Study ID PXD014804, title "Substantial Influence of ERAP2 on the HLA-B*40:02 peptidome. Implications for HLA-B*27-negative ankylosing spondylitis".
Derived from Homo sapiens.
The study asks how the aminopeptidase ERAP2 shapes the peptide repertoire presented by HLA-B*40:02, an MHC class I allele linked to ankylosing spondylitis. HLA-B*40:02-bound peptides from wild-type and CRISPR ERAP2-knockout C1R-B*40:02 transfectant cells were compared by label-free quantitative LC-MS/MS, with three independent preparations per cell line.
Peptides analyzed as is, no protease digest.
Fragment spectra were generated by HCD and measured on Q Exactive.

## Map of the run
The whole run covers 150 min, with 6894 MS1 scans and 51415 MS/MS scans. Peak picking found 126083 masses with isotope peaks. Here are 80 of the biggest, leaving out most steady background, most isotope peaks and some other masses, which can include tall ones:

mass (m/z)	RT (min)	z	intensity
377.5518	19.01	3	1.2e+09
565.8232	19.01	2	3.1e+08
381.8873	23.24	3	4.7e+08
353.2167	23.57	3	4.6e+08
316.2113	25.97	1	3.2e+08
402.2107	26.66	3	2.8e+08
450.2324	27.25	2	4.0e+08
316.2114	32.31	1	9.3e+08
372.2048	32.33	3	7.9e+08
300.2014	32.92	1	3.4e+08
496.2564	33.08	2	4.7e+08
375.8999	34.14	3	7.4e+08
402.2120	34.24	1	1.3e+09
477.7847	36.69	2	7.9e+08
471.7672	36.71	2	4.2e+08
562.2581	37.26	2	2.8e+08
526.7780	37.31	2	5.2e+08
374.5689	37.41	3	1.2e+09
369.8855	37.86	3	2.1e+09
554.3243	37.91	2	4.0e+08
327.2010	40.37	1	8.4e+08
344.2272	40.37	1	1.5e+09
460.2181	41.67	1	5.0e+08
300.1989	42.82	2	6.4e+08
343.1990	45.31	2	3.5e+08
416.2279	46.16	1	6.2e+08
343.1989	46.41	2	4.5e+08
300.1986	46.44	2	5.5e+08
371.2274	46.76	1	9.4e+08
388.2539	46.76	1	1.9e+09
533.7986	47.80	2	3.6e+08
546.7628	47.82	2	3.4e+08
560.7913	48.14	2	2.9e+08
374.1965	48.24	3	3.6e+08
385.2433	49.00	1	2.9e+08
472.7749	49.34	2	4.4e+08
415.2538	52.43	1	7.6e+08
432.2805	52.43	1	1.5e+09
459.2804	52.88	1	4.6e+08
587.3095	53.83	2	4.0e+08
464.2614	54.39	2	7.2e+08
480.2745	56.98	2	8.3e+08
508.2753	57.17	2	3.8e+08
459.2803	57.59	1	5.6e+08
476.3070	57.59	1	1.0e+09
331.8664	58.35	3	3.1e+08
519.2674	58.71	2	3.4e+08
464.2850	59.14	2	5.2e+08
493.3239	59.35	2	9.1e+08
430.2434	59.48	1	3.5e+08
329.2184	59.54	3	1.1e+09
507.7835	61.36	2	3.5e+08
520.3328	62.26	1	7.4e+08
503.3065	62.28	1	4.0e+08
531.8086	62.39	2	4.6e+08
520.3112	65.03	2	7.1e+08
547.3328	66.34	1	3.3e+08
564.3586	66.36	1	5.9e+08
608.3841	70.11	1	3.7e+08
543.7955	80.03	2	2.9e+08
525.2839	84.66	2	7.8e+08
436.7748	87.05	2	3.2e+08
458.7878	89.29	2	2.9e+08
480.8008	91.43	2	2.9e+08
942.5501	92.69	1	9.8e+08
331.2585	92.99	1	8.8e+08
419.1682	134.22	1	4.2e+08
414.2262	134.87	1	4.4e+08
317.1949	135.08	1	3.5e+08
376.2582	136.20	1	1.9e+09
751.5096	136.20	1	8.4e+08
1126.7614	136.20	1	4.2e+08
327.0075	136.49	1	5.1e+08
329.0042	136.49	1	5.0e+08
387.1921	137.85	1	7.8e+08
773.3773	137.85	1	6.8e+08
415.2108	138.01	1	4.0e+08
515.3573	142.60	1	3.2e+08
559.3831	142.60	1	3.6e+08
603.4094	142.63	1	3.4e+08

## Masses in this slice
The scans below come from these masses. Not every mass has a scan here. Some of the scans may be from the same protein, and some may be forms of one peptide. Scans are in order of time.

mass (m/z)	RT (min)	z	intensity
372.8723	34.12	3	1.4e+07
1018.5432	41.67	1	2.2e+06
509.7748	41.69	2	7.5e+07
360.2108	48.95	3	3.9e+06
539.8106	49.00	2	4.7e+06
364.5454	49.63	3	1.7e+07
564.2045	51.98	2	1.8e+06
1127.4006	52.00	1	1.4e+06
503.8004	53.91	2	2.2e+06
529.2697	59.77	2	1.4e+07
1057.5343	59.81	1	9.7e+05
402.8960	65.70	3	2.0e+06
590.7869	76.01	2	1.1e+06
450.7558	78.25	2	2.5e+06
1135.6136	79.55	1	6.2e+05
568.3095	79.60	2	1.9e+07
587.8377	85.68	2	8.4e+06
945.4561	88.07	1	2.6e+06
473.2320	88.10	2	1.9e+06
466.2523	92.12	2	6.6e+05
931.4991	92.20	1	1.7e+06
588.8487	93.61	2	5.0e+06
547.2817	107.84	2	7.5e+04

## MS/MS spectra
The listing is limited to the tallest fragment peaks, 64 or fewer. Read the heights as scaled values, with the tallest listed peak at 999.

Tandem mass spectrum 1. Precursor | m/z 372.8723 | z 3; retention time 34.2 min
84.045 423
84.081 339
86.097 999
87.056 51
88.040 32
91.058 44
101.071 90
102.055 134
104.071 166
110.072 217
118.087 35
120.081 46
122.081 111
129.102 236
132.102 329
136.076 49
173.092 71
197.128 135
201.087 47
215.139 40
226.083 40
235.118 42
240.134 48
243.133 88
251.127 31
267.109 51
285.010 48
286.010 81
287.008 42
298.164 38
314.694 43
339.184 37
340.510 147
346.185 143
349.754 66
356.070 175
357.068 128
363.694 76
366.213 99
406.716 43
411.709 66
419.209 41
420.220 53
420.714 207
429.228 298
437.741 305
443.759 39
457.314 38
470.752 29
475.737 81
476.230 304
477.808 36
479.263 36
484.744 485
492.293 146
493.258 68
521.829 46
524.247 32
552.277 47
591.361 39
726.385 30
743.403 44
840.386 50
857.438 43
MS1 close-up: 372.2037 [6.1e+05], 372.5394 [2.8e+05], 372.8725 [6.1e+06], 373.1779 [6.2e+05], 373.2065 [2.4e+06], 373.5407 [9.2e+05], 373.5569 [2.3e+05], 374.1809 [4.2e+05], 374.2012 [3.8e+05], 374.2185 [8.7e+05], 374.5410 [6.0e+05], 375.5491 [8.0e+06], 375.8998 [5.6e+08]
Call: KERTLDNQL
Chance of being right: 98%
Other candidates: none
Protein: Integrin beta-7 (ITGB7, P26010)
Ions assigned:
84.045 423 immonium E-H2O
84.081 339 immonium K-NH3
86.097 999 immonium L/I
87.056 51 immonium N
88.040 32 immonium D
91.058 44 ?
101.071 90 immonium Q
102.055 134 immonium E
104.071 166 ?
110.072 217 ?
118.087 35 ?
120.081 46 ?
122.081 111 ?
129.102 236 ?
132.102 329 y1+
136.076 49 ?
173.092 71 ?
197.128 135 ?
201.087 47 ?
215.139 40 ?
226.083 40 ?
235.118 42 ?
240.134 48 b2-H2O+
243.133 88 y2-NH3+
251.127 31 ?
267.109 51 ?
285.010 48 ?
286.010 81 ?
287.008 42 ?
298.164 38 ?
314.694 43 b5++
339.184 37 ?
340.510 147 ?
346.185 143 ?
349.754 66 ?
356.070 175 ?
357.068 128 ?
363.694 76 b6-NH3++
366.213 99 ?
406.716 43 ?
411.709 66 ?
419.209 41 ?
420.220 53 b7-H2O++
420.714 207 b7-NH3++
429.228 298 b7++
437.741 305 ?
443.759 39 ?
457.314 38 ?
470.752 29 ?
475.737 81 ?
476.230 304 ?
477.808 36 ?
479.263 36 ?
484.744 485 b8-NH3++
492.293 146 ?
493.258 68 b8++
521.829 46 ?
524.247 32 ?
552.277 47 ?
591.361 39 ?
726.385 30 b6-NH3+
743.403 44 b6+
840.386 50 ?
857.438 43 ?

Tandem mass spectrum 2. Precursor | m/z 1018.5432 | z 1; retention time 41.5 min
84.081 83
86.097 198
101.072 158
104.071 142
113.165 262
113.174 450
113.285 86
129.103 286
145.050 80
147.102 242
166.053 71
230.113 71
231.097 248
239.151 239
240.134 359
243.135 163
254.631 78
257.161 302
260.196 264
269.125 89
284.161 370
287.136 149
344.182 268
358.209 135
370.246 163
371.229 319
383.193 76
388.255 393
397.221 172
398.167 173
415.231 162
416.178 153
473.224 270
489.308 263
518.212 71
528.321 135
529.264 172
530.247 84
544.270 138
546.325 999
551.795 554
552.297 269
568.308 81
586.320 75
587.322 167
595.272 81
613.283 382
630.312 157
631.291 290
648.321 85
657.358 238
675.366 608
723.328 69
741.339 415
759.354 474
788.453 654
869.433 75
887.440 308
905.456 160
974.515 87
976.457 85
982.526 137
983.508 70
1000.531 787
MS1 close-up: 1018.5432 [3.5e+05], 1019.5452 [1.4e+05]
Call: TEIEGTQKL
Chance of being right: 99%
Other candidates: none
Protein: Protein-tyrosine kinase 2-beta (PTK2B, Q14289)
Ions assigned:
84.081 83 immonium K-NH3
86.097 198 immonium L/I
101.072 158 immonium Q
104.071 142 ?
113.165 262 ?
113.174 450 ?
113.285 86 ?
129.103 286 ?
145.050 80 ?
147.102 242 ?
166.053 71 ?
230.113 71 int TQ
231.097 248 b2+
239.151 239 ?
240.134 359 ?
243.135 163 int EI
254.631 78 ?
257.161 302 int QK
260.196 264 y2+
269.125 89 int GTQ-H2O
284.161 370 ?
287.136 149 int GTQ
344.182 268 b3+
358.209 135 int TQK
370.246 163 y3-H2O+
371.229 319 ?
383.193 76 ?
388.255 393 y3+
397.221 172 ?
398.167 173 ?
415.231 162 int GTQK
416.178 153 int EGTQ
473.224 270 b4+
489.308 263 y4+
518.212 71 ?
528.321 135 y5-H2O+
529.264 172 ?
530.247 84 b5+
544.270 138 ?
546.325 999 y5+
551.795 554 ?
552.297 269 ?
568.308 81 ?
586.320 75 ?
587.322 167 ?
595.272 81 ?
613.283 382 b6-H2O+
630.312 157 ?
631.291 290 b6+
648.321 85 ?
657.358 238 y6-H2O+
675.366 608 y6+
723.328 69 ?
741.339 415 b7-H2O+
759.354 474 b7+
788.453 654 y7+
869.433 75 b8-H2O+
887.440 308 b8+
905.456 160 ?
974.515 87 ?
976.457 85 ?
982.526 137 ?
983.508 70 ?
1000.531 787 prec-H2O+

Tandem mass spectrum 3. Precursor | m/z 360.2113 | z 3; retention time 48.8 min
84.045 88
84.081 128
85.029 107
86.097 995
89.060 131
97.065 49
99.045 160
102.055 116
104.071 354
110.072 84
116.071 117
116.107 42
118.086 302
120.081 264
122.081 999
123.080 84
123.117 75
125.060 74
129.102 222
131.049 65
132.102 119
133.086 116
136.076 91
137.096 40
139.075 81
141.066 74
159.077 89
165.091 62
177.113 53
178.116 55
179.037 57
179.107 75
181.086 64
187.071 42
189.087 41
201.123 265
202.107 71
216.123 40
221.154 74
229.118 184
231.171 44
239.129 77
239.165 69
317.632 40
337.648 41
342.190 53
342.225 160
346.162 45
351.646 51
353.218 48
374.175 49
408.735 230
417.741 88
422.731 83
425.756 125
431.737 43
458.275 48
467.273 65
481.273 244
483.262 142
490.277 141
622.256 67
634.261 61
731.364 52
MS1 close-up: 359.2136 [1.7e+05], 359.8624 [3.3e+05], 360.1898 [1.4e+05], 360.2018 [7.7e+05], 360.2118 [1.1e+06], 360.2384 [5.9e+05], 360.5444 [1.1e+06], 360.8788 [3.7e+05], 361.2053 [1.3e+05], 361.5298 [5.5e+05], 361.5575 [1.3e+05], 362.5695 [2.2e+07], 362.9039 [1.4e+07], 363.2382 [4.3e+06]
Call: VETDKKFIV
Chance of being right: 95%
Other candidates: none
Protein: Ral GTPase-activating protein subunit alpha-2 (RALGAPA2, Q2PPJ7)
Ions assigned:
84.045 88 immonium E-H2O
84.081 128 immonium K-NH3
85.029 107 ?
86.097 995 immonium L/I
89.060 131 ?
97.065 49 ?
99.045 160 ?
102.055 116 immonium E
104.071 354 ?
110.072 84 ?
116.071 117 ?
116.107 42 ?
118.086 302 y1+
120.081 264 immonium F
122.081 999 ?
123.080 84 ?
123.117 75 ?
125.060 74 ?
129.102 222 ?
131.049 65 ?
132.102 119 ?
133.086 116 ?
136.076 91 ?
137.096 40 ?
139.075 81 ?
141.066 74 ?
159.077 89 ?
165.091 62 ?
177.113 53 ?
178.116 55 ?
179.037 57 ?
179.107 75 ?
181.086 64 ?
187.071 42 ?
189.087 41 ?
201.123 265 a2+
202.107 71 ?
216.123 40 ?
221.154 74 ?
229.118 184 b2+
231.171 44 y2+
239.129 77 ?
239.165 69 ?
317.632 40 ?
337.648 41 ?
342.190 53 b6-H2O++
342.225 160 ?
346.162 45 ?
351.646 51 ?
353.218 48 ?
374.175 49 ?
408.735 230 ?
417.741 88 ?
422.731 83 ?
425.756 125 y7++
431.737 43 ?
458.275 48 ?
467.273 65 ?
481.273 244 b8++
483.262 142 ?
490.277 141 y8++
622.256 67 ?
634.261 61 ?
731.364 52 ?

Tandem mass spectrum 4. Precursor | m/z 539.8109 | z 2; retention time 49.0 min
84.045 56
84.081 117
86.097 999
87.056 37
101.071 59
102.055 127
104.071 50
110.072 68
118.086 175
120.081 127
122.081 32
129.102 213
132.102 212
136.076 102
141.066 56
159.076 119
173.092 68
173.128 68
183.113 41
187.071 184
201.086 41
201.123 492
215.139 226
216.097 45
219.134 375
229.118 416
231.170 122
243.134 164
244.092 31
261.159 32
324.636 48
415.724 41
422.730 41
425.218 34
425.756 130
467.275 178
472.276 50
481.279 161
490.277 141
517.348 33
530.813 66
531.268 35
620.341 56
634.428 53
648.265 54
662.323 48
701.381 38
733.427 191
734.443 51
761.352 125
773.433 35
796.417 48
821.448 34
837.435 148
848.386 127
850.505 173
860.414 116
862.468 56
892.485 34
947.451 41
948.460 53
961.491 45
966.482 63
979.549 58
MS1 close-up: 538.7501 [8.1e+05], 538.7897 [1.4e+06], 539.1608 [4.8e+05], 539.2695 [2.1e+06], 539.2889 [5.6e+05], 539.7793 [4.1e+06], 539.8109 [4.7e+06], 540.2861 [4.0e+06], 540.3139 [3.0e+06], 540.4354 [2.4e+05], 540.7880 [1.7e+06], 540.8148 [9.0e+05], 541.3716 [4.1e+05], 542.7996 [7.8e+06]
Same neutral mass as scan 3, in a different charge state and at about the same time. The peaks in common include scan 3's b2+, y1+, y2+, y7++ and y8++.
Call: VETDKKFIV
Chance of being right: 99%
Other candidates: none
Protein: Ral GTPase-activating protein subunit alpha-2 (RALGAPA2, Q2PPJ7)
Ions assigned:
84.045 56 immonium E-H2O
84.081 117 immonium K-NH3
86.097 999 immonium L/I
87.056 37 ?
101.071 59 ?
102.055 127 immonium E
104.071 50 ?
110.072 68 ?
118.086 175 y1+
120.081 127 immonium F
122.081 32 ?
129.102 213 ?
132.102 212 ?
136.076 102 ?
141.066 56 ?
159.076 119 ?
173.092 68 ?
173.128 68 ?
183.113 41 ?
187.071 184 ?
201.086 41 ?
201.123 492 a2+
215.139 226 ?
216.097 45 ?
219.134 375 ?
229.118 416 b2+
231.170 122 y2+
243.134 164 ?
244.092 31 ?
261.159 32 int FI
324.636 48 ?
415.724 41 b7-H2O++
422.730 41 ?
425.218 34 ?
425.756 130 y7++
467.275 178 ?
472.276 50 ?
481.279 161 ?
490.277 141 y8++
517.348 33 int KKFI
530.813 66 ?
531.268 35 ?
620.341 56 ?
634.428 53 y5+
648.265 54 ?
662.323 48 ?
701.381 38 b6+
733.427 191 ?
734.443 51 ?
761.352 125 ?
773.433 35 ?
796.417 48 ?
821.448 34 ?
837.435 148 ?
848.386 127 ?
850.505 173 y7+
860.414 116 ?
862.468 56 ?
892.485 34 ?
947.451 41 ?
948.460 53 ?
961.491 45 ?
966.482 63 ?
979.549 58 y8+

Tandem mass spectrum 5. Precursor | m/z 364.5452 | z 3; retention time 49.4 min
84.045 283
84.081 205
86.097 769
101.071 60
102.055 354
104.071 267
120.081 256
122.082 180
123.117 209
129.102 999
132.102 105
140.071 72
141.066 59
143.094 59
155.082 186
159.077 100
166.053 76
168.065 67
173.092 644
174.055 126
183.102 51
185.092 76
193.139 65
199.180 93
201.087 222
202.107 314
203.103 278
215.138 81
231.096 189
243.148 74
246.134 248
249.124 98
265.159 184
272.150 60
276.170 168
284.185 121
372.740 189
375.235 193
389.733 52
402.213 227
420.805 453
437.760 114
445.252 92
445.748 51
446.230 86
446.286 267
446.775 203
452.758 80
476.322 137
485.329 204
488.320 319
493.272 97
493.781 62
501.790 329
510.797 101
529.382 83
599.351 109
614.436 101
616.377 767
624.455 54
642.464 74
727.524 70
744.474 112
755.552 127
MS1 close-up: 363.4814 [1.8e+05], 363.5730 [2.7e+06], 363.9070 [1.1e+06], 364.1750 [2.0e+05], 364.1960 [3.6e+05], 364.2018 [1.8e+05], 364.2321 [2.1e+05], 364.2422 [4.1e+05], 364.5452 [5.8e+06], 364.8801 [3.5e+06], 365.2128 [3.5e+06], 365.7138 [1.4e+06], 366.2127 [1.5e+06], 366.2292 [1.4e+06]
Call: AEFKQIRSI
Chance of being right: 99%
Other candidates: none
Protein: Protein-tyrosine kinase 2-beta (PTK2B, Q14289)
Ions assigned:
84.045 283 immonium E-H2O
84.081 205 immonium K-NH3
86.097 769 immonium L/I
101.071 60 immonium Q
102.055 354 immonium E
104.071 267 ?
120.081 256 immonium F
122.082 180 ?
123.117 209 ?
129.102 999 ?
132.102 105 y1+
140.071 72 ?
141.066 59 ?
143.094 59 ?
155.082 186 ?
159.077 100 ?
166.053 76 ?
168.065 67 ?
173.092 644 a2+
174.055 126 ?
183.102 51 ?
185.092 76 ?
193.139 65 ?
199.180 93 ?
201.087 222 b2+
202.107 314 ?
203.103 278 ?
215.138 81 ?
231.096 189 ?
243.148 74 ?
246.134 248 ?
249.124 98 ?
265.159 184 ?
272.150 60 ?
276.170 168 ?
284.185 121 ?
372.740 189 y6++
375.235 193 y3+
389.733 52 ?
402.213 227 ?
420.805 453 ?
437.760 114 y7-NH3++
445.252 92 ?
445.748 51 ?
446.230 86 ?
446.286 267 ?
446.775 203 ?
452.758 80 ?
476.322 137 ?
485.329 204 ?
488.320 319 y4+
493.272 97 ?
493.781 62 ?
501.790 329 y8-H2O++
510.797 101 y8++
529.382 83 ?
599.351 109 y5-NH3+
614.436 101 ?
616.377 767 y5+
624.455 54 ?
642.464 74 ?
727.524 70 ?
744.474 112 y6+
755.552 127 ?

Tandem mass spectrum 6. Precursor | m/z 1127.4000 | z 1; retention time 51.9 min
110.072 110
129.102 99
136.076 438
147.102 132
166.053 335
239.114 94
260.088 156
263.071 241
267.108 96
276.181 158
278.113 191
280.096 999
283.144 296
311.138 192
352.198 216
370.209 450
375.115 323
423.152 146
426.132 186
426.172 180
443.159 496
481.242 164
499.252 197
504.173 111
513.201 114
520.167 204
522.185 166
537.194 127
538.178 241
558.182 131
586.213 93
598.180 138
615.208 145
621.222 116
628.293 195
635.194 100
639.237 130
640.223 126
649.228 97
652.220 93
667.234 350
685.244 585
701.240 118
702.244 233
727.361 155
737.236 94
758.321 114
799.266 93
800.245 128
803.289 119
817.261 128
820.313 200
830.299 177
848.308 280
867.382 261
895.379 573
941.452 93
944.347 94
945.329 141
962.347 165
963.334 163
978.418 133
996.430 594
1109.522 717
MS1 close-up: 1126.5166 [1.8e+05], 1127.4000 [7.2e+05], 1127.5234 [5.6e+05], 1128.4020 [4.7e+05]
Call: YFDSGDYNM[Oxidation]
Chance of being right: 99%
Other candidates: none
Protein: Alpha-endosulfine (ENSA, O43768) (or a close relative)
Ions assigned:
110.072 110 ?
129.102 99 ?
136.076 438 immonium Y
147.102 132 ?
166.053 335 y1+
239.114 94 ?
260.088 156 int DSG
263.071 241 ?
267.108 96 ?
276.181 158 ?
278.113 191 int YN
280.096 999 y2+
283.144 296 a2+
311.138 192 b2+
352.198 216 ?
370.209 450 ?
375.115 323 int DSGD
423.152 146 int SGDY
426.132 186 ?
426.172 180 b3+
443.159 496 y3+
481.242 164 ?
499.252 197 ?
504.173 111 ?
513.201 114 b4+
520.167 204 ?
522.185 166 ?
537.194 127 ?
538.178 241 ?
558.182 131 y4+
586.213 93 ?
598.180 138 y5-NH3+
615.208 145 y5+
621.222 116 ?
628.293 195 ?
635.194 100 ?
639.237 130 ?
640.223 126 ?
649.228 97 ?
652.220 93 ?
667.234 350 b6-H2O+
685.244 585 b6+
701.240 118 ?
702.244 233 y6+
727.361 155 ?
737.236 94 ?
758.321 114 ?
799.266 93 y7-H2O+
800.245 128 y7-NH3+
803.289 119 ?
817.261 128 y7+
820.313 200 a7+
830.299 177 b7-H2O+
848.308 280 b7+
867.382 261 ?
895.379 573 ?
941.452 93 ?
944.347 94 b8-H2O+
945.329 141 b8-NH3+
962.347 165 b8+
963.334 163 ?
978.418 133 ?
996.430 594 ?
1109.522 717 ?

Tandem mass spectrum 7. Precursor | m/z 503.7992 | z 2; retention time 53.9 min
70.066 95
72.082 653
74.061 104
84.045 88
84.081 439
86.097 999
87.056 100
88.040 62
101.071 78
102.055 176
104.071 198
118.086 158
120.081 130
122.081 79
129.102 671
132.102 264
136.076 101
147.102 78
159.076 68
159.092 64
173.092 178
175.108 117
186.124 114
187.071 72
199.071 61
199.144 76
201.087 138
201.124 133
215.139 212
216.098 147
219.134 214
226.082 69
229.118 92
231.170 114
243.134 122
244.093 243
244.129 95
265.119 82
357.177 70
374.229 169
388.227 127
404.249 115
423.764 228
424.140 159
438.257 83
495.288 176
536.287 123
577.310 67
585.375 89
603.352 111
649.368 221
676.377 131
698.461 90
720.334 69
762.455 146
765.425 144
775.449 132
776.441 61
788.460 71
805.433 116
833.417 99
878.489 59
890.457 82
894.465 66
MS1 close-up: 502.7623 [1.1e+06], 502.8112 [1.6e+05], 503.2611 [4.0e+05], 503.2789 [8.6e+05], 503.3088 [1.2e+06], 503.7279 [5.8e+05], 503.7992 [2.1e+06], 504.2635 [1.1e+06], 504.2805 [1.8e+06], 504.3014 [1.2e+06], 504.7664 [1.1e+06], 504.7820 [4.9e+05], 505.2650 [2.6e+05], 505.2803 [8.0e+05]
Call: KDFIVGKSL
Chance of being right: 99%
Other candidates: none
Protein: EF-hand domain-containing protein 1 (EFHC1, Q5JVL4)
Ions assigned:
70.066 95 ?
72.082 653 immonium V
74.061 104 ?
84.045 88 ?
84.081 439 immonium K-NH3
86.097 999 immonium L/I
87.056 100 ?
88.040 62 immonium D
101.071 78 ?
102.055 176 ?
104.071 198 ?
118.086 158 ?
120.081 130 immonium F
122.081 79 ?
129.102 671 ?
132.102 264 y1+
136.076 101 ?
147.102 78 ?
159.076 68 ?
159.092 64 ?
173.092 178 ?
175.108 117 ?
186.124 114 ?
187.071 72 ?
199.071 61 ?
199.144 76 ?
201.087 138 ?
201.124 133 y2-H2O+
215.139 212 ?
216.098 147 ?
219.134 214 y2+
226.082 69 ?
229.118 92 ?
231.170 114 ?
243.134 122 ?
244.093 243 ?
244.129 95 b2+
265.119 82 ?
357.177 70 ?
374.229 169 ?
388.227 127 ?
404.249 115 y4+
423.764 228 ?
424.140 159 ?
438.257 83 b8++
495.288 176 prec-NH3++
536.287 123 ?
577.310 67 ?
585.375 89 ?
603.352 111 b5+
649.368 221 ?
676.377 131 ?
698.461 90 ?
720.334 69 ?
762.455 146 ?
765.425 144 ?
775.449 132 ?
776.441 61 ?
788.460 71 b7+
805.433 116 ?
833.417 99 ?
878.489 59 y8+
890.457 82 ?
894.465 66 ?

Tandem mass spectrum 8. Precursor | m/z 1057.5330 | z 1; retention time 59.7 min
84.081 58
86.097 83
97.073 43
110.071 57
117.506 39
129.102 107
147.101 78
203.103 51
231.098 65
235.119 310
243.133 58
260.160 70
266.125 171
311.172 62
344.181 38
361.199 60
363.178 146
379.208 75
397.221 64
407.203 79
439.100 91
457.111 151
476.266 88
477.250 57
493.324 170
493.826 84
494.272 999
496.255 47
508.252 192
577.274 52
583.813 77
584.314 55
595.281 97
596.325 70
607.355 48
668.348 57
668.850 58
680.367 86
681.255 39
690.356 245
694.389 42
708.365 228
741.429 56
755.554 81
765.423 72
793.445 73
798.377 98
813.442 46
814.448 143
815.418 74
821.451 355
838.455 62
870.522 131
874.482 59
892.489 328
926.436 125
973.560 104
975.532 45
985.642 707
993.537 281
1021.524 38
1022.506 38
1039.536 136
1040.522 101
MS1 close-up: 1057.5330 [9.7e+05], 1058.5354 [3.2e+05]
Call: YEASLPHQI
Chance of being right: 99%
Other candidates: none
Protein: Exosome complex component RRP4 (EXOSC2, Q13868)
Ions assigned:
84.081 58 ?
86.097 83 immonium L/I
97.073 43 ?
110.071 57 immonium H
117.506 39 ?
129.102 107 ?
147.101 78 ?
203.103 51 ?
231.098 65 ?
235.119 310 ?
243.133 58 ?
260.160 70 y2+
266.125 171 ?
311.172 62 ?
344.181 38 ?
361.199 60 ?
363.178 146 int PHQ
379.208 75 y3-H2O+
397.221 64 y3+
407.203 79 ?
439.100 91 ?
457.111 151 ?
476.266 88 ?
477.250 57 y4-NH3+
493.324 170 ?
493.826 84 ?
494.272 999 y4+
496.255 47 ?
508.252 192 ?
577.274 52 ?
583.813 77 ?
584.314 55 ?
595.281 97 ?
596.325 70 ?
607.355 48 y5+
668.348 57 ?
668.850 58 ?
680.367 86 ?
681.255 39 ?
690.356 245 ?
694.389 42 y6+
708.365 228 ?
741.429 56 ?
755.554 81 ?
765.423 72 y7+
793.445 73 ?
798.377 98 b7+
813.442 46 ?
814.448 143 ?
815.418 74 ?
821.451 355 ?
838.455 62 ?
870.522 131 ?
874.482 59 ?
892.489 328 ?
926.436 125 b8+
973.560 104 ?
975.532 45 ?
985.642 707 ?
993.537 281 ?
1021.524 38 ?
1022.506 38 ?
1039.536 136 ?
1040.522 101 ?

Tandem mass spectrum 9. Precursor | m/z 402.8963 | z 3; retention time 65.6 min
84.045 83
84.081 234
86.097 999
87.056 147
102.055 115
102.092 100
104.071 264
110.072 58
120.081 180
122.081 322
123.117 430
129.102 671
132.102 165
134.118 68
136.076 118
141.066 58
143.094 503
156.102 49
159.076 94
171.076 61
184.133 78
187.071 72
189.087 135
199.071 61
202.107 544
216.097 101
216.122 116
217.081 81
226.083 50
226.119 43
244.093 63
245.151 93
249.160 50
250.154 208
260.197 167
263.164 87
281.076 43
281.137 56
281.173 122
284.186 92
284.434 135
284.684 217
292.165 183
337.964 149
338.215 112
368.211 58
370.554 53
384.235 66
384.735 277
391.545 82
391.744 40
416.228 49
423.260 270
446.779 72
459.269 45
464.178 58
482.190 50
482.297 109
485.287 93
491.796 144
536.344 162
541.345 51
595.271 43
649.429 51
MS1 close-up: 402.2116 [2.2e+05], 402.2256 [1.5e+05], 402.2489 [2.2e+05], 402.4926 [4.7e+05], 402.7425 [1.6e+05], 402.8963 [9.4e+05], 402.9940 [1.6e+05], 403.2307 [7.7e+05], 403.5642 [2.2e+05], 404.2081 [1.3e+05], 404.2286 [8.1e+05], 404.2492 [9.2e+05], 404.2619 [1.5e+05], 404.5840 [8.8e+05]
Call: NEADKIIYKL
Chance of being right: 99%
Other candidates: none
Protein: Intermembrane lipid transfer protein VPS13C (VPS13C, Q709C8)
Ions assigned:
84.045 83 immonium E-H2O
84.081 234 immonium K-NH3
86.097 999 immonium L/I
87.056 147 a1+
102.055 115 immonium E
102.092 100 ?
104.071 264 ?
110.072 58 ?
120.081 180 ?
122.081 322 ?
123.117 430 ?
129.102 671 ?
132.102 165 y1+
134.118 68 ?
136.076 118 immonium Y
141.066 58 ?
143.094 503 ?
156.102 49 ?
159.076 94 ?
171.076 61 ?
184.133 78 ?
187.071 72 ?
189.087 135 ?
199.071 61 ?
202.107 544 ?
216.097 101 a2+
216.122 116 ?
217.081 81 ?
226.083 50 b2-H2O+
226.119 43 ?
244.093 63 b2+
245.151 93 ?
249.160 50 ?
250.154 208 ?
260.197 167 y2+
263.164 87 ?
281.076 43 ?
281.137 56 ?
281.173 122 ?
284.186 92 ?
284.434 135 ?
284.684 217 ?
292.165 183 ?
337.964 149 ?
338.215 112 ?
368.211 58 ?
370.554 53 ?
384.235 66 ?
384.735 277 ?
391.545 82 ?
391.744 40 ?
416.228 49 ?
423.260 270 y3+
446.779 72 y7++
459.269 45 ?
464.178 58 ?
482.190 50 ?
482.297 109 y8++
485.287 93 ?
491.796 144 ?
536.344 162 y4+
541.345 51 ?
595.271 43 ?
649.429 51 y5+

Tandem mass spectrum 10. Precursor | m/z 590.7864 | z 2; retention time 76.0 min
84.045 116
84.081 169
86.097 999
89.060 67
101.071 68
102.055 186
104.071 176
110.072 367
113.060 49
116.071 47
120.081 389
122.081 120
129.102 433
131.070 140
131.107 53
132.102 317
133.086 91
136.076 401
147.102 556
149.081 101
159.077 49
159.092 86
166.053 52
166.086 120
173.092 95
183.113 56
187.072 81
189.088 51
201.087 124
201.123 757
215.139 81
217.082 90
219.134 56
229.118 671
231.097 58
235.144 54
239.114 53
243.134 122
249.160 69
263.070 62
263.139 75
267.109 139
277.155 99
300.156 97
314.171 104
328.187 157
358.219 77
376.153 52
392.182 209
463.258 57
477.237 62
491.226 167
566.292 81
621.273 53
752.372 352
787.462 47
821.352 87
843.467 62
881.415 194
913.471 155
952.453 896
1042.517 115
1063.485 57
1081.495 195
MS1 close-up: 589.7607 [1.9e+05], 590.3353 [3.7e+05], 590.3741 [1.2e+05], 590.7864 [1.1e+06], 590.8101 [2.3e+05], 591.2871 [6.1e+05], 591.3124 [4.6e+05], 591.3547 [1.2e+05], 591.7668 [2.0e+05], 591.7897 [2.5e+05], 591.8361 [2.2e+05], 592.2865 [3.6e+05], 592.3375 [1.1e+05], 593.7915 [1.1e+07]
Call: VEAEWRYDL
Chance of being right: 99%
Other candidates: none
Protein: Protein-tyrosine kinase 2-beta (PTK2B, Q14289)
Ions assigned:
84.045 116 immonium E-H2O
84.081 169 ?
86.097 999 immonium L/I
89.060 67 ?
101.071 68 ?
102.055 186 immonium E
104.071 176 ?
110.072 367 ?
113.060 49 ?
116.071 47 ?
120.081 389 ?
122.081 120 ?
129.102 433 ?
131.070 140 ?
131.107 53 ?
132.102 317 y1+
133.086 91 ?
136.076 401 immonium Y
147.102 556 ?
149.081 101 ?
159.077 49 ?
159.092 86 immonium W
166.053 52 ?
166.086 120 ?
173.092 95 int EA-CO
183.113 56 ?
187.072 81 ?
189.088 51 ?
201.087 124 int EA
201.123 757 a2+
215.139 81 ?
217.082 90 ?
219.134 56 ?
229.118 671 b2+
231.097 58 ?
235.144 54 ?
239.114 53 ?
243.134 122 ?
249.160 69 ?
263.070 62 ?
263.139 75 ?
267.109 139 ?
277.155 99 ?
300.156 97 b3+
314.171 104 ?
328.187 157 ?
358.219 77 ?
376.153 52 ?
392.182 209 y3-H2O+
463.258 57 ?
477.237 62 ?
491.226 167 ?
566.292 81 y4+
621.273 53 ?
752.372 352 y5+
787.462 47 ?
821.352 87 ?
843.467 62 ?
881.415 194 y6+
913.471 155 ?
952.453 896 y7+
1042.517 115 ?
1063.485 57 y8-H2O+
1081.495 195 y8+

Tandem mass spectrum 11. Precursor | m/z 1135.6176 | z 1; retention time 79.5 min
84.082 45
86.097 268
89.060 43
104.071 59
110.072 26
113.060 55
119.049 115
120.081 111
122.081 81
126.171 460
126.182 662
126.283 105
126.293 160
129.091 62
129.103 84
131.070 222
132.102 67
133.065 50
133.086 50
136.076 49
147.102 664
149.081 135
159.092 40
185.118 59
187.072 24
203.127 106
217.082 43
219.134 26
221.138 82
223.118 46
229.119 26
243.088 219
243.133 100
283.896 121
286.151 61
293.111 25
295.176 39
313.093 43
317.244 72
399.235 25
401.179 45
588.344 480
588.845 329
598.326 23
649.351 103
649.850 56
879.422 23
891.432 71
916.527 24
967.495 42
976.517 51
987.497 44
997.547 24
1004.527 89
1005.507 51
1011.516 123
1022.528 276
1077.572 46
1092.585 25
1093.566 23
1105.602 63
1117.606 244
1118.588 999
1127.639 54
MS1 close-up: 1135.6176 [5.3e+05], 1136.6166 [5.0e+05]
Call: RELGFSSNLL
Chance of being right: 90%
Other candidates: none
Protein: Selenoprotein F (SELENOF, O60613)
Ions assigned:
84.082 45 ?
86.097 268 immonium L/I
89.060 43 ?
104.071 59 ?
110.072 26 ?
113.060 55 ?
119.049 115 ?
120.081 111 immonium F
122.081 81 ?
126.171 460 ?
126.182 662 ?
126.283 105 ?
126.293 160 ?
129.091 62 ?
129.103 84 ?
131.070 222 ?
132.102 67 y1+
133.065 50 ?
133.086 50 ?
136.076 49 ?
147.102 664 ?
149.081 135 ?
159.092 40 ?
185.118 59 ?
187.072 24 ?
203.127 106 ?
217.082 43 ?
219.134 26 ?
221.138 82 ?
223.118 46 ?
229.119 26 ?
243.088 219 ?
243.133 100 ?
283.896 121 ?
286.151 61 b2+
293.111 25 ?
295.176 39 ?
313.093 43 ?
317.244 72 ?
399.235 25 b3+
401.179 45 ?
588.344 480 ?
588.845 329 ?
598.326 23 ?
649.351 103 ?
649.850 56 ?
879.422 23 ?
891.432 71 b8+
916.527 24 ?
967.495 42 ?
976.517 51 a9+
987.497 44 b9-NH3+
997.547 24 ?
1004.527 89 b9+
1005.507 51 ?
1011.516 123 ?
1022.528 276 ?
1077.572 46 ?
1092.585 25 ?
1093.566 23 ?
1105.602 63 ?
1117.606 244 prec-H2O+
1118.588 999 prec-NH3+
1127.639 54 ?

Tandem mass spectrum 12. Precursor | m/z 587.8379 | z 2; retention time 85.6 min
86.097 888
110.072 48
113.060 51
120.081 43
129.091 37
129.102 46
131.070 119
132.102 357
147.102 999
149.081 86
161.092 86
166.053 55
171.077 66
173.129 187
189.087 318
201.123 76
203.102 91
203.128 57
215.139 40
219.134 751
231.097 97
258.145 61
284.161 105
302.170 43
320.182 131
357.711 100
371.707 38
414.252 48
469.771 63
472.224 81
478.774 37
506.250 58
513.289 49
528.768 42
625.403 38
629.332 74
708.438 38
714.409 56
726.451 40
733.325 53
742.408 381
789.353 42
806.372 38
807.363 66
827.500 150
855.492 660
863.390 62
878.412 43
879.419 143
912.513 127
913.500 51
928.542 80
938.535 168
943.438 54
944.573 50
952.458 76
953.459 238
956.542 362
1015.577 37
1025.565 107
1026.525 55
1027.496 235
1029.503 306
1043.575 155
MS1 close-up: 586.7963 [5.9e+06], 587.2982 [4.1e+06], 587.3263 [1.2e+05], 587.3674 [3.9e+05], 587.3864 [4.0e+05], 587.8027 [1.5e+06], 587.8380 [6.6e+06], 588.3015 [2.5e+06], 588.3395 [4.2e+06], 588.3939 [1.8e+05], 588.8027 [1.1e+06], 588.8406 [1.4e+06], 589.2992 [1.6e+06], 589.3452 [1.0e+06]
Call: TEIREIITSI
Chance of being right: 99%
Other candidates: none
Protein: Protein-tyrosine kinase 2-beta (PTK2B, Q14289)
Ions assigned:
86.097 888 immonium L/I
110.072 48 ?
113.060 51 ?
120.081 43 ?
129.091 37 ?
129.102 46 ?
131.070 119 ?
132.102 357 y1+
147.102 999 ?
149.081 86 ?
161.092 86 int TS-CO
166.053 55 ?
171.077 66 int TS-H2O
173.129 187 ?
189.087 318 int TS
201.123 76 y2-H2O+
203.102 91 a2+
203.128 57 ?
215.139 40 int IT
219.134 751 y2+
231.097 97 b2+
258.145 61 ?
284.161 105 ?
302.170 43 y3-H2O+
320.182 131 y3+
357.711 100 ?
371.707 38 b6++
414.252 48 ?
469.771 63 b8-H2O++
472.224 81 ?
478.774 37 b8++
506.250 58 ?
513.289 49 b9-H2O++
528.768 42 ?
625.403 38 ?
629.332 74 ?
708.438 38 ?
714.409 56 ?
726.451 40 ?
733.325 53 ?
742.408 381 b6+
789.353 42 ?
806.372 38 ?
807.363 66 ?
827.500 150 a7+
855.492 660 b7+
863.390 62 ?
878.412 43 ?
879.419 143 ?
912.513 127 ?
913.500 51 ?
928.542 80 a8+
938.535 168 b8-H2O+
943.438 54 ?
944.573 50 y8+
952.458 76 ?
953.459 238 ?
956.542 362 b8+
1015.577 37 a9+
1025.565 107 b9-H2O+
1026.525 55 ?
1027.496 235 ?
1029.503 306 ?
1043.575 155 b9+

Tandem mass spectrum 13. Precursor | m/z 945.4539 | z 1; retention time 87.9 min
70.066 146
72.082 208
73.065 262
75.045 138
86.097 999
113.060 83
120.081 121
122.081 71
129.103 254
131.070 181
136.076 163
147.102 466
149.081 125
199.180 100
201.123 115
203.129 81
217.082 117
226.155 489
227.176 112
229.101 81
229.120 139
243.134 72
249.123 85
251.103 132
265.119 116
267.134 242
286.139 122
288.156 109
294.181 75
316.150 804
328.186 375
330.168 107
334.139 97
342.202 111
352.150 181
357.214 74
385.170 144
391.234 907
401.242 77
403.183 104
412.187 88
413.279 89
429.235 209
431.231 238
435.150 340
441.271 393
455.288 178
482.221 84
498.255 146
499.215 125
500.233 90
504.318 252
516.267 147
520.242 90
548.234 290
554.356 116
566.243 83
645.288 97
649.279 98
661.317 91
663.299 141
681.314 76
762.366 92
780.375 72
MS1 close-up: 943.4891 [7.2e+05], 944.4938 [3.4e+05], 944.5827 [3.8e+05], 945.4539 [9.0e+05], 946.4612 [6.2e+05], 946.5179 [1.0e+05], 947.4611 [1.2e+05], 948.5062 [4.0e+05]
Call: SDIISYTF
Chance of being right: 95%
Other candidates: none
Protein: Gem-associated protein 7 (GEMIN7, Q9H840)
Ions assigned:
70.066 146 ?
72.082 208 ?
73.065 262 ?
75.045 138 ?
86.097 999 immonium L/I
113.060 83 ?
120.081 121 immonium F
122.081 71 ?
129.103 254 ?
131.070 181 ?
136.076 163 immonium Y
147.102 466 ?
149.081 125 ?
199.180 100 ?
201.123 115 ?
203.129 81 ?
217.082 117 ?
226.155 489 ?
227.176 112 ?
229.101 81 ?
229.120 139 ?
243.134 72 ?
249.123 85 y2-H2O+
251.103 132 ?
265.119 116 ?
267.134 242 y2+
286.139 122 ?
288.156 109 a3+
294.181 75 ?
316.150 804 b3+
328.186 375 ?
330.168 107 ?
334.139 97 int SYT-H2O
342.202 111 int DII
352.150 181 int SYT
357.214 74 ?
385.170 144 ?
391.234 907 ?
401.242 77 a4+
403.183 104 ?
412.187 88 y3-H2O+
413.279 89 ?
429.235 209 b4+
431.231 238 ?
435.150 340 ?
441.271 393 ?
455.288 178 ?
482.221 84 ?
498.255 146 b5-H2O+
499.215 125 y4-H2O+
500.233 90 ?
504.318 252 ?
516.267 147 b5+
520.242 90 ?
548.234 290 ?
554.356 116 ?
566.243 83 ?
645.288 97 ?
649.279 98 ?
661.317 91 b6-H2O+
663.299 141 ?
681.314 76 ?
762.366 92 b7-H2O+
780.375 72 b7+

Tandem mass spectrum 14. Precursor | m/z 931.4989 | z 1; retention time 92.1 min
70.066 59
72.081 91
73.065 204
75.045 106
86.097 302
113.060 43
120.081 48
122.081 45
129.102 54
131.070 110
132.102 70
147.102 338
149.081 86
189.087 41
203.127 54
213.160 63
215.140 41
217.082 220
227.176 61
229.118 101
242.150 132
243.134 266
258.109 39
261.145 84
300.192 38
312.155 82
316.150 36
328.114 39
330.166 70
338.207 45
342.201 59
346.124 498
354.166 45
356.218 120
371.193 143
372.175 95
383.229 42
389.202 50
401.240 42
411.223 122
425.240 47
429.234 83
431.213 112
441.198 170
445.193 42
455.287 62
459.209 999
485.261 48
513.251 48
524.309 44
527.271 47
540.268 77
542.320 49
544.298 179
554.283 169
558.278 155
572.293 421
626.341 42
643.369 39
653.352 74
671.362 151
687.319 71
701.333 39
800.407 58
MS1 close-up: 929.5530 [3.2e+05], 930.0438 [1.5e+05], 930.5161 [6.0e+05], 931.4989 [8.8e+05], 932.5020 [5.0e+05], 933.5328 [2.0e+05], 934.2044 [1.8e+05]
Call: SEELIVEL
Chance of being right: 99%
Other candidates: none
Protein: Integrin beta-7 (ITGB7, P26010)
Ions assigned:
70.066 59 ?
72.081 91 immonium V
73.065 204 ?
75.045 106 ?
86.097 302 immonium L/I
113.060 43 ?
120.081 48 ?
122.081 45 ?
129.102 54 ?
131.070 110 ?
132.102 70 y1+
147.102 338 ?
149.081 86 ?
189.087 41 a2+
203.127 54 ?
213.160 63 int IV
215.140 41 ?
217.082 220 b2+
227.176 61 int LI
229.118 101 int VE
242.150 132 ?
243.134 266 y2-H2O+
258.109 39 ?
261.145 84 y2+
300.192 38 ?
312.155 82 ?
316.150 36 ?
328.114 39 ?
330.166 70 ?
338.207 45 int ELI-H2O
342.201 59 y3-H2O+
346.124 498 b3+
354.166 45 int EEL-H2O
356.218 120 int ELI
371.193 143 ?
372.175 95 int EEL
383.229 42 ?
389.202 50 ?
401.240 42 ?
411.223 122 ?
425.240 47 ?
429.234 83 ?
431.213 112 a4+
441.198 170 b4-H2O+
445.193 42 ?
455.287 62 y4-H2O+
459.209 999 b4+
485.261 48 int EELI
513.251 48 ?
524.309 44 ?
527.271 47 ?
540.268 77 ?
542.320 49 ?
544.298 179 a5+
554.283 169 b5-H2O+
558.278 155 ?
572.293 421 b5+
626.341 42 ?
643.369 39 a6+
653.352 74 b6-H2O+
671.362 151 b6+
687.319 71 ?
701.333 39 ?
800.407 58 b7+

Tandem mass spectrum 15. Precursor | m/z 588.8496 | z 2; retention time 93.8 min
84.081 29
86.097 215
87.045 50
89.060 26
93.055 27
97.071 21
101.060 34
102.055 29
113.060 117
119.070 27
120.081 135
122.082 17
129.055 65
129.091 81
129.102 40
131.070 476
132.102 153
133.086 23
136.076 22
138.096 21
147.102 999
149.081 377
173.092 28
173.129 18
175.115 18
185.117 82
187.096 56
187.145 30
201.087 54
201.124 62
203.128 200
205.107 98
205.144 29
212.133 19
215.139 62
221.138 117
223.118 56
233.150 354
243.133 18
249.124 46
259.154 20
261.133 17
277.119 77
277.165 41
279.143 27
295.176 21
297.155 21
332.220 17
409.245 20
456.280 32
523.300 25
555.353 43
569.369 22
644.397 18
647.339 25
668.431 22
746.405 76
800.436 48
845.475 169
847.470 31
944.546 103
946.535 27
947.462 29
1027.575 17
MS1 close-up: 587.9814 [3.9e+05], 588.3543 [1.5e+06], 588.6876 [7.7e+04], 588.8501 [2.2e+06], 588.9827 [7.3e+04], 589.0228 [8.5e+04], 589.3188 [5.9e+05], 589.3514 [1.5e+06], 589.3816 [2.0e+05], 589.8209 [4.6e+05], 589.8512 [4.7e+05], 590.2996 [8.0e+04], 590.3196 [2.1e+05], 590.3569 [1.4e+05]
Call: FEIKEVVVTL
Chance of being right: 99%
Other candidates: none
Protein: Intermembrane lipid transfer protein VPS13C (VPS13C, Q709C8)
Ions assigned:
84.081 29 immonium K-NH3
86.097 215 immonium L/I
87.045 50 ?
89.060 26 ?
93.055 27 ?
97.071 21 ?
101.060 34 ?
102.055 29 immonium E
113.060 117 ?
119.070 27 ?
120.081 135 immonium F
122.082 17 ?
129.055 65 ?
129.091 81 ?
129.102 40 ?
131.070 476 ?
132.102 153 y1+
133.086 23 ?
136.076 22 ?
138.096 21 ?
147.102 999 ?
149.081 377 ?
173.092 28 ?
173.129 18 ?
175.115 18 ?
185.117 82 ?
187.096 56 ?
187.145 30 ?
201.087 54 ?
201.124 62 ?
203.128 200 ?
205.107 98 ?
205.144 29 ?
212.133 19 ?
215.139 62 y2-H2O+
221.138 117 ?
223.118 56 ?
233.150 354 y2+
243.133 18 ?
249.124 46 a2+
259.154 20 ?
261.133 17 ?
277.119 77 b2+
277.165 41 ?
279.143 27 ?
295.176 21 ?
297.155 21 ?
332.220 17 y3+
409.245 20 ?
456.280 32 int KEVV
523.300 25 b9++
555.353 43 ?
569.369 22 ?
644.397 18 ?
647.339 25 b5+
668.431 22 ?
746.405 76 b6+
800.436 48 ?
845.475 169 b7+
847.470 31 ?
944.546 103 b8+
946.535 27 ?
947.462 29 ?
1027.575 17 b9-H2O+

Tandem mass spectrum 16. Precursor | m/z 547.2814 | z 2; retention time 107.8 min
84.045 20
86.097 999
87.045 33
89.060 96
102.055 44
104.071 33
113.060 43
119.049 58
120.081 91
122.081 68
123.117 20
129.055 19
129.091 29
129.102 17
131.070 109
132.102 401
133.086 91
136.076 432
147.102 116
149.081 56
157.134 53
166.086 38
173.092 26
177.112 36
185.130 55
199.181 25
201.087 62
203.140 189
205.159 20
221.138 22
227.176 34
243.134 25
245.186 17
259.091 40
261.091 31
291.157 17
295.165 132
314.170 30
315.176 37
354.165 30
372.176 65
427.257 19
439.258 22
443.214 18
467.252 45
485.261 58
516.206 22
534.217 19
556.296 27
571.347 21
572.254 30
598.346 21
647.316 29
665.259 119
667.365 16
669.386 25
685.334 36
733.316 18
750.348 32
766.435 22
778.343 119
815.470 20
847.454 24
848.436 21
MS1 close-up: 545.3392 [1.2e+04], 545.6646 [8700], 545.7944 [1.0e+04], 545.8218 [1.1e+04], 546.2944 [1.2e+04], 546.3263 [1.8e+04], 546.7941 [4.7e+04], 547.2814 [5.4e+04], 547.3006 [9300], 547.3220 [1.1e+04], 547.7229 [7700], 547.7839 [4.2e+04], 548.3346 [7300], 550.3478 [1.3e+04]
Call: MEFEGAIIAL
Chance of being right: 95%
Other candidates: none
Protein: Protein transport protein Sec61 subunit alpha isoform 1 (SEC61A1, P61619)
Ions assigned:
84.045 20 immonium E-H2O
86.097 999 immonium L/I
87.045 33 ?
89.060 96 ?
102.055 44 immonium E
104.071 33 ?
113.060 43 ?
119.049 58 ?
120.081 91 immonium F
122.081 68 ?
123.117 20 ?
129.055 19 ?
129.091 29 ?
129.102 17 ?
131.070 109 ?
132.102 401 y1+
133.086 91 ?
136.076 432 ?
147.102 116 ?
149.081 56 ?
157.134 53 ?
166.086 38 ?
173.092 26 ?
177.112 36 ?
185.130 55 y2-H2O+
199.181 25 int II-CO
201.087 62 ?
203.140 189 y2+
205.159 20 ?
221.138 22 ?
227.176 34 int II
243.134 25 ?
245.186 17 ?
259.091 40 ?
261.091 31 b2+
291.157 17 ?
295.165 132 ?
314.170 30 ?
315.176 37 ?
354.165 30 ?
372.176 65 ?
427.257 19 ?
439.258 22 ?
443.214 18 ?
467.252 45 ?
485.261 58 ?
516.206 22 ?
534.217 19 ?
556.296 27 ?
571.347 21 ?
572.254 30 ?
598.346 21 ?
647.316 29 ?
665.259 119 b6+
667.365 16 ?
669.386 25 ?
685.334 36 ?
733.316 18 ?
750.348 32 a7+
766.435 22 ?
778.343 119 b7+
815.470 20 y8-H2O+
847.454 24 ?
848.436 21 ?

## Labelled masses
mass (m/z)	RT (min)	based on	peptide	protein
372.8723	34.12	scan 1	KERTLDNQL	ITGB7
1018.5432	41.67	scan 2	TEIEGTQKL	PTK2B
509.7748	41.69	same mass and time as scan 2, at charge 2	TEIEGTQKL	PTK2B
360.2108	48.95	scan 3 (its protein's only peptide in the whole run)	VETDKKFIV	RALGAPA2 (rests on one peptide)
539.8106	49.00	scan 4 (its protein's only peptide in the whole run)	VETDKKFIV	RALGAPA2 (rests on one peptide)
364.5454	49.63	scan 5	AEFKQIRSI	PTK2B
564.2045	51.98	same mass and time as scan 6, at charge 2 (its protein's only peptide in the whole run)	YFDSGDYNM[Oxidation]	ENSA (or a close relative) (rests on one peptide)
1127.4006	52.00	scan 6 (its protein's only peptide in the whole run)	YFDSGDYNM[Oxidation]	ENSA (or a close relative) (rests on one peptide)
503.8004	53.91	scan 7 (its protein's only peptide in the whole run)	KDFIVGKSL	EFHC1 (rests on one peptide)
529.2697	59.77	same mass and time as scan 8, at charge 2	YEASLPHQI	EXOSC2
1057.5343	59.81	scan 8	YEASLPHQI	EXOSC2
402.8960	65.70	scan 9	NEADKIIYKL	VPS13C
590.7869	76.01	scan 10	VEAEWRYDL	PTK2B
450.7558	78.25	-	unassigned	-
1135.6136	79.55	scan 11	RELGFSSNLL	SELENOF
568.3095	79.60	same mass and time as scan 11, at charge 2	RELGFSSNLL	SELENOF
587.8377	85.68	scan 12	TEIREIITSI	PTK2B
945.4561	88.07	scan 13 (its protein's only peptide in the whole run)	SDIISYTF	GEMIN7 (rests on one peptide)
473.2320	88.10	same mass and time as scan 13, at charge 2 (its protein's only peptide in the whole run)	SDIISYTF	GEMIN7 (rests on one peptide)
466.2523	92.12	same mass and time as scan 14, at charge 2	SEELIVEL	ITGB7
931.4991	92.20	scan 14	SEELIVEL	ITGB7
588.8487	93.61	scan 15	FEIKEVVVTL	VPS13C
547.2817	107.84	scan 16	MEFEGAIIAL	SEC61A1

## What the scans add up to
- Scans 1 and 14: 2 peptides of Integrin beta-7 (ITGB7, P26010). These scans cover residues 463-470 and 689-697 of its 798 residues.
- Scans 2, 5, 10 and 12: 4 peptides of Protein-tyrosine kinase 2-beta (PTK2B, Q14289). These scans cover residues 65-74, 123-131, 300-308 and 937-945 of its 1009 residues.
- Scans 9 and 15: 2 peptides of Intermembrane lipid transfer protein VPS13C (VPS13C, Q709C8). These scans cover residues 240-249 and 1429-1438 of its 3753 residues.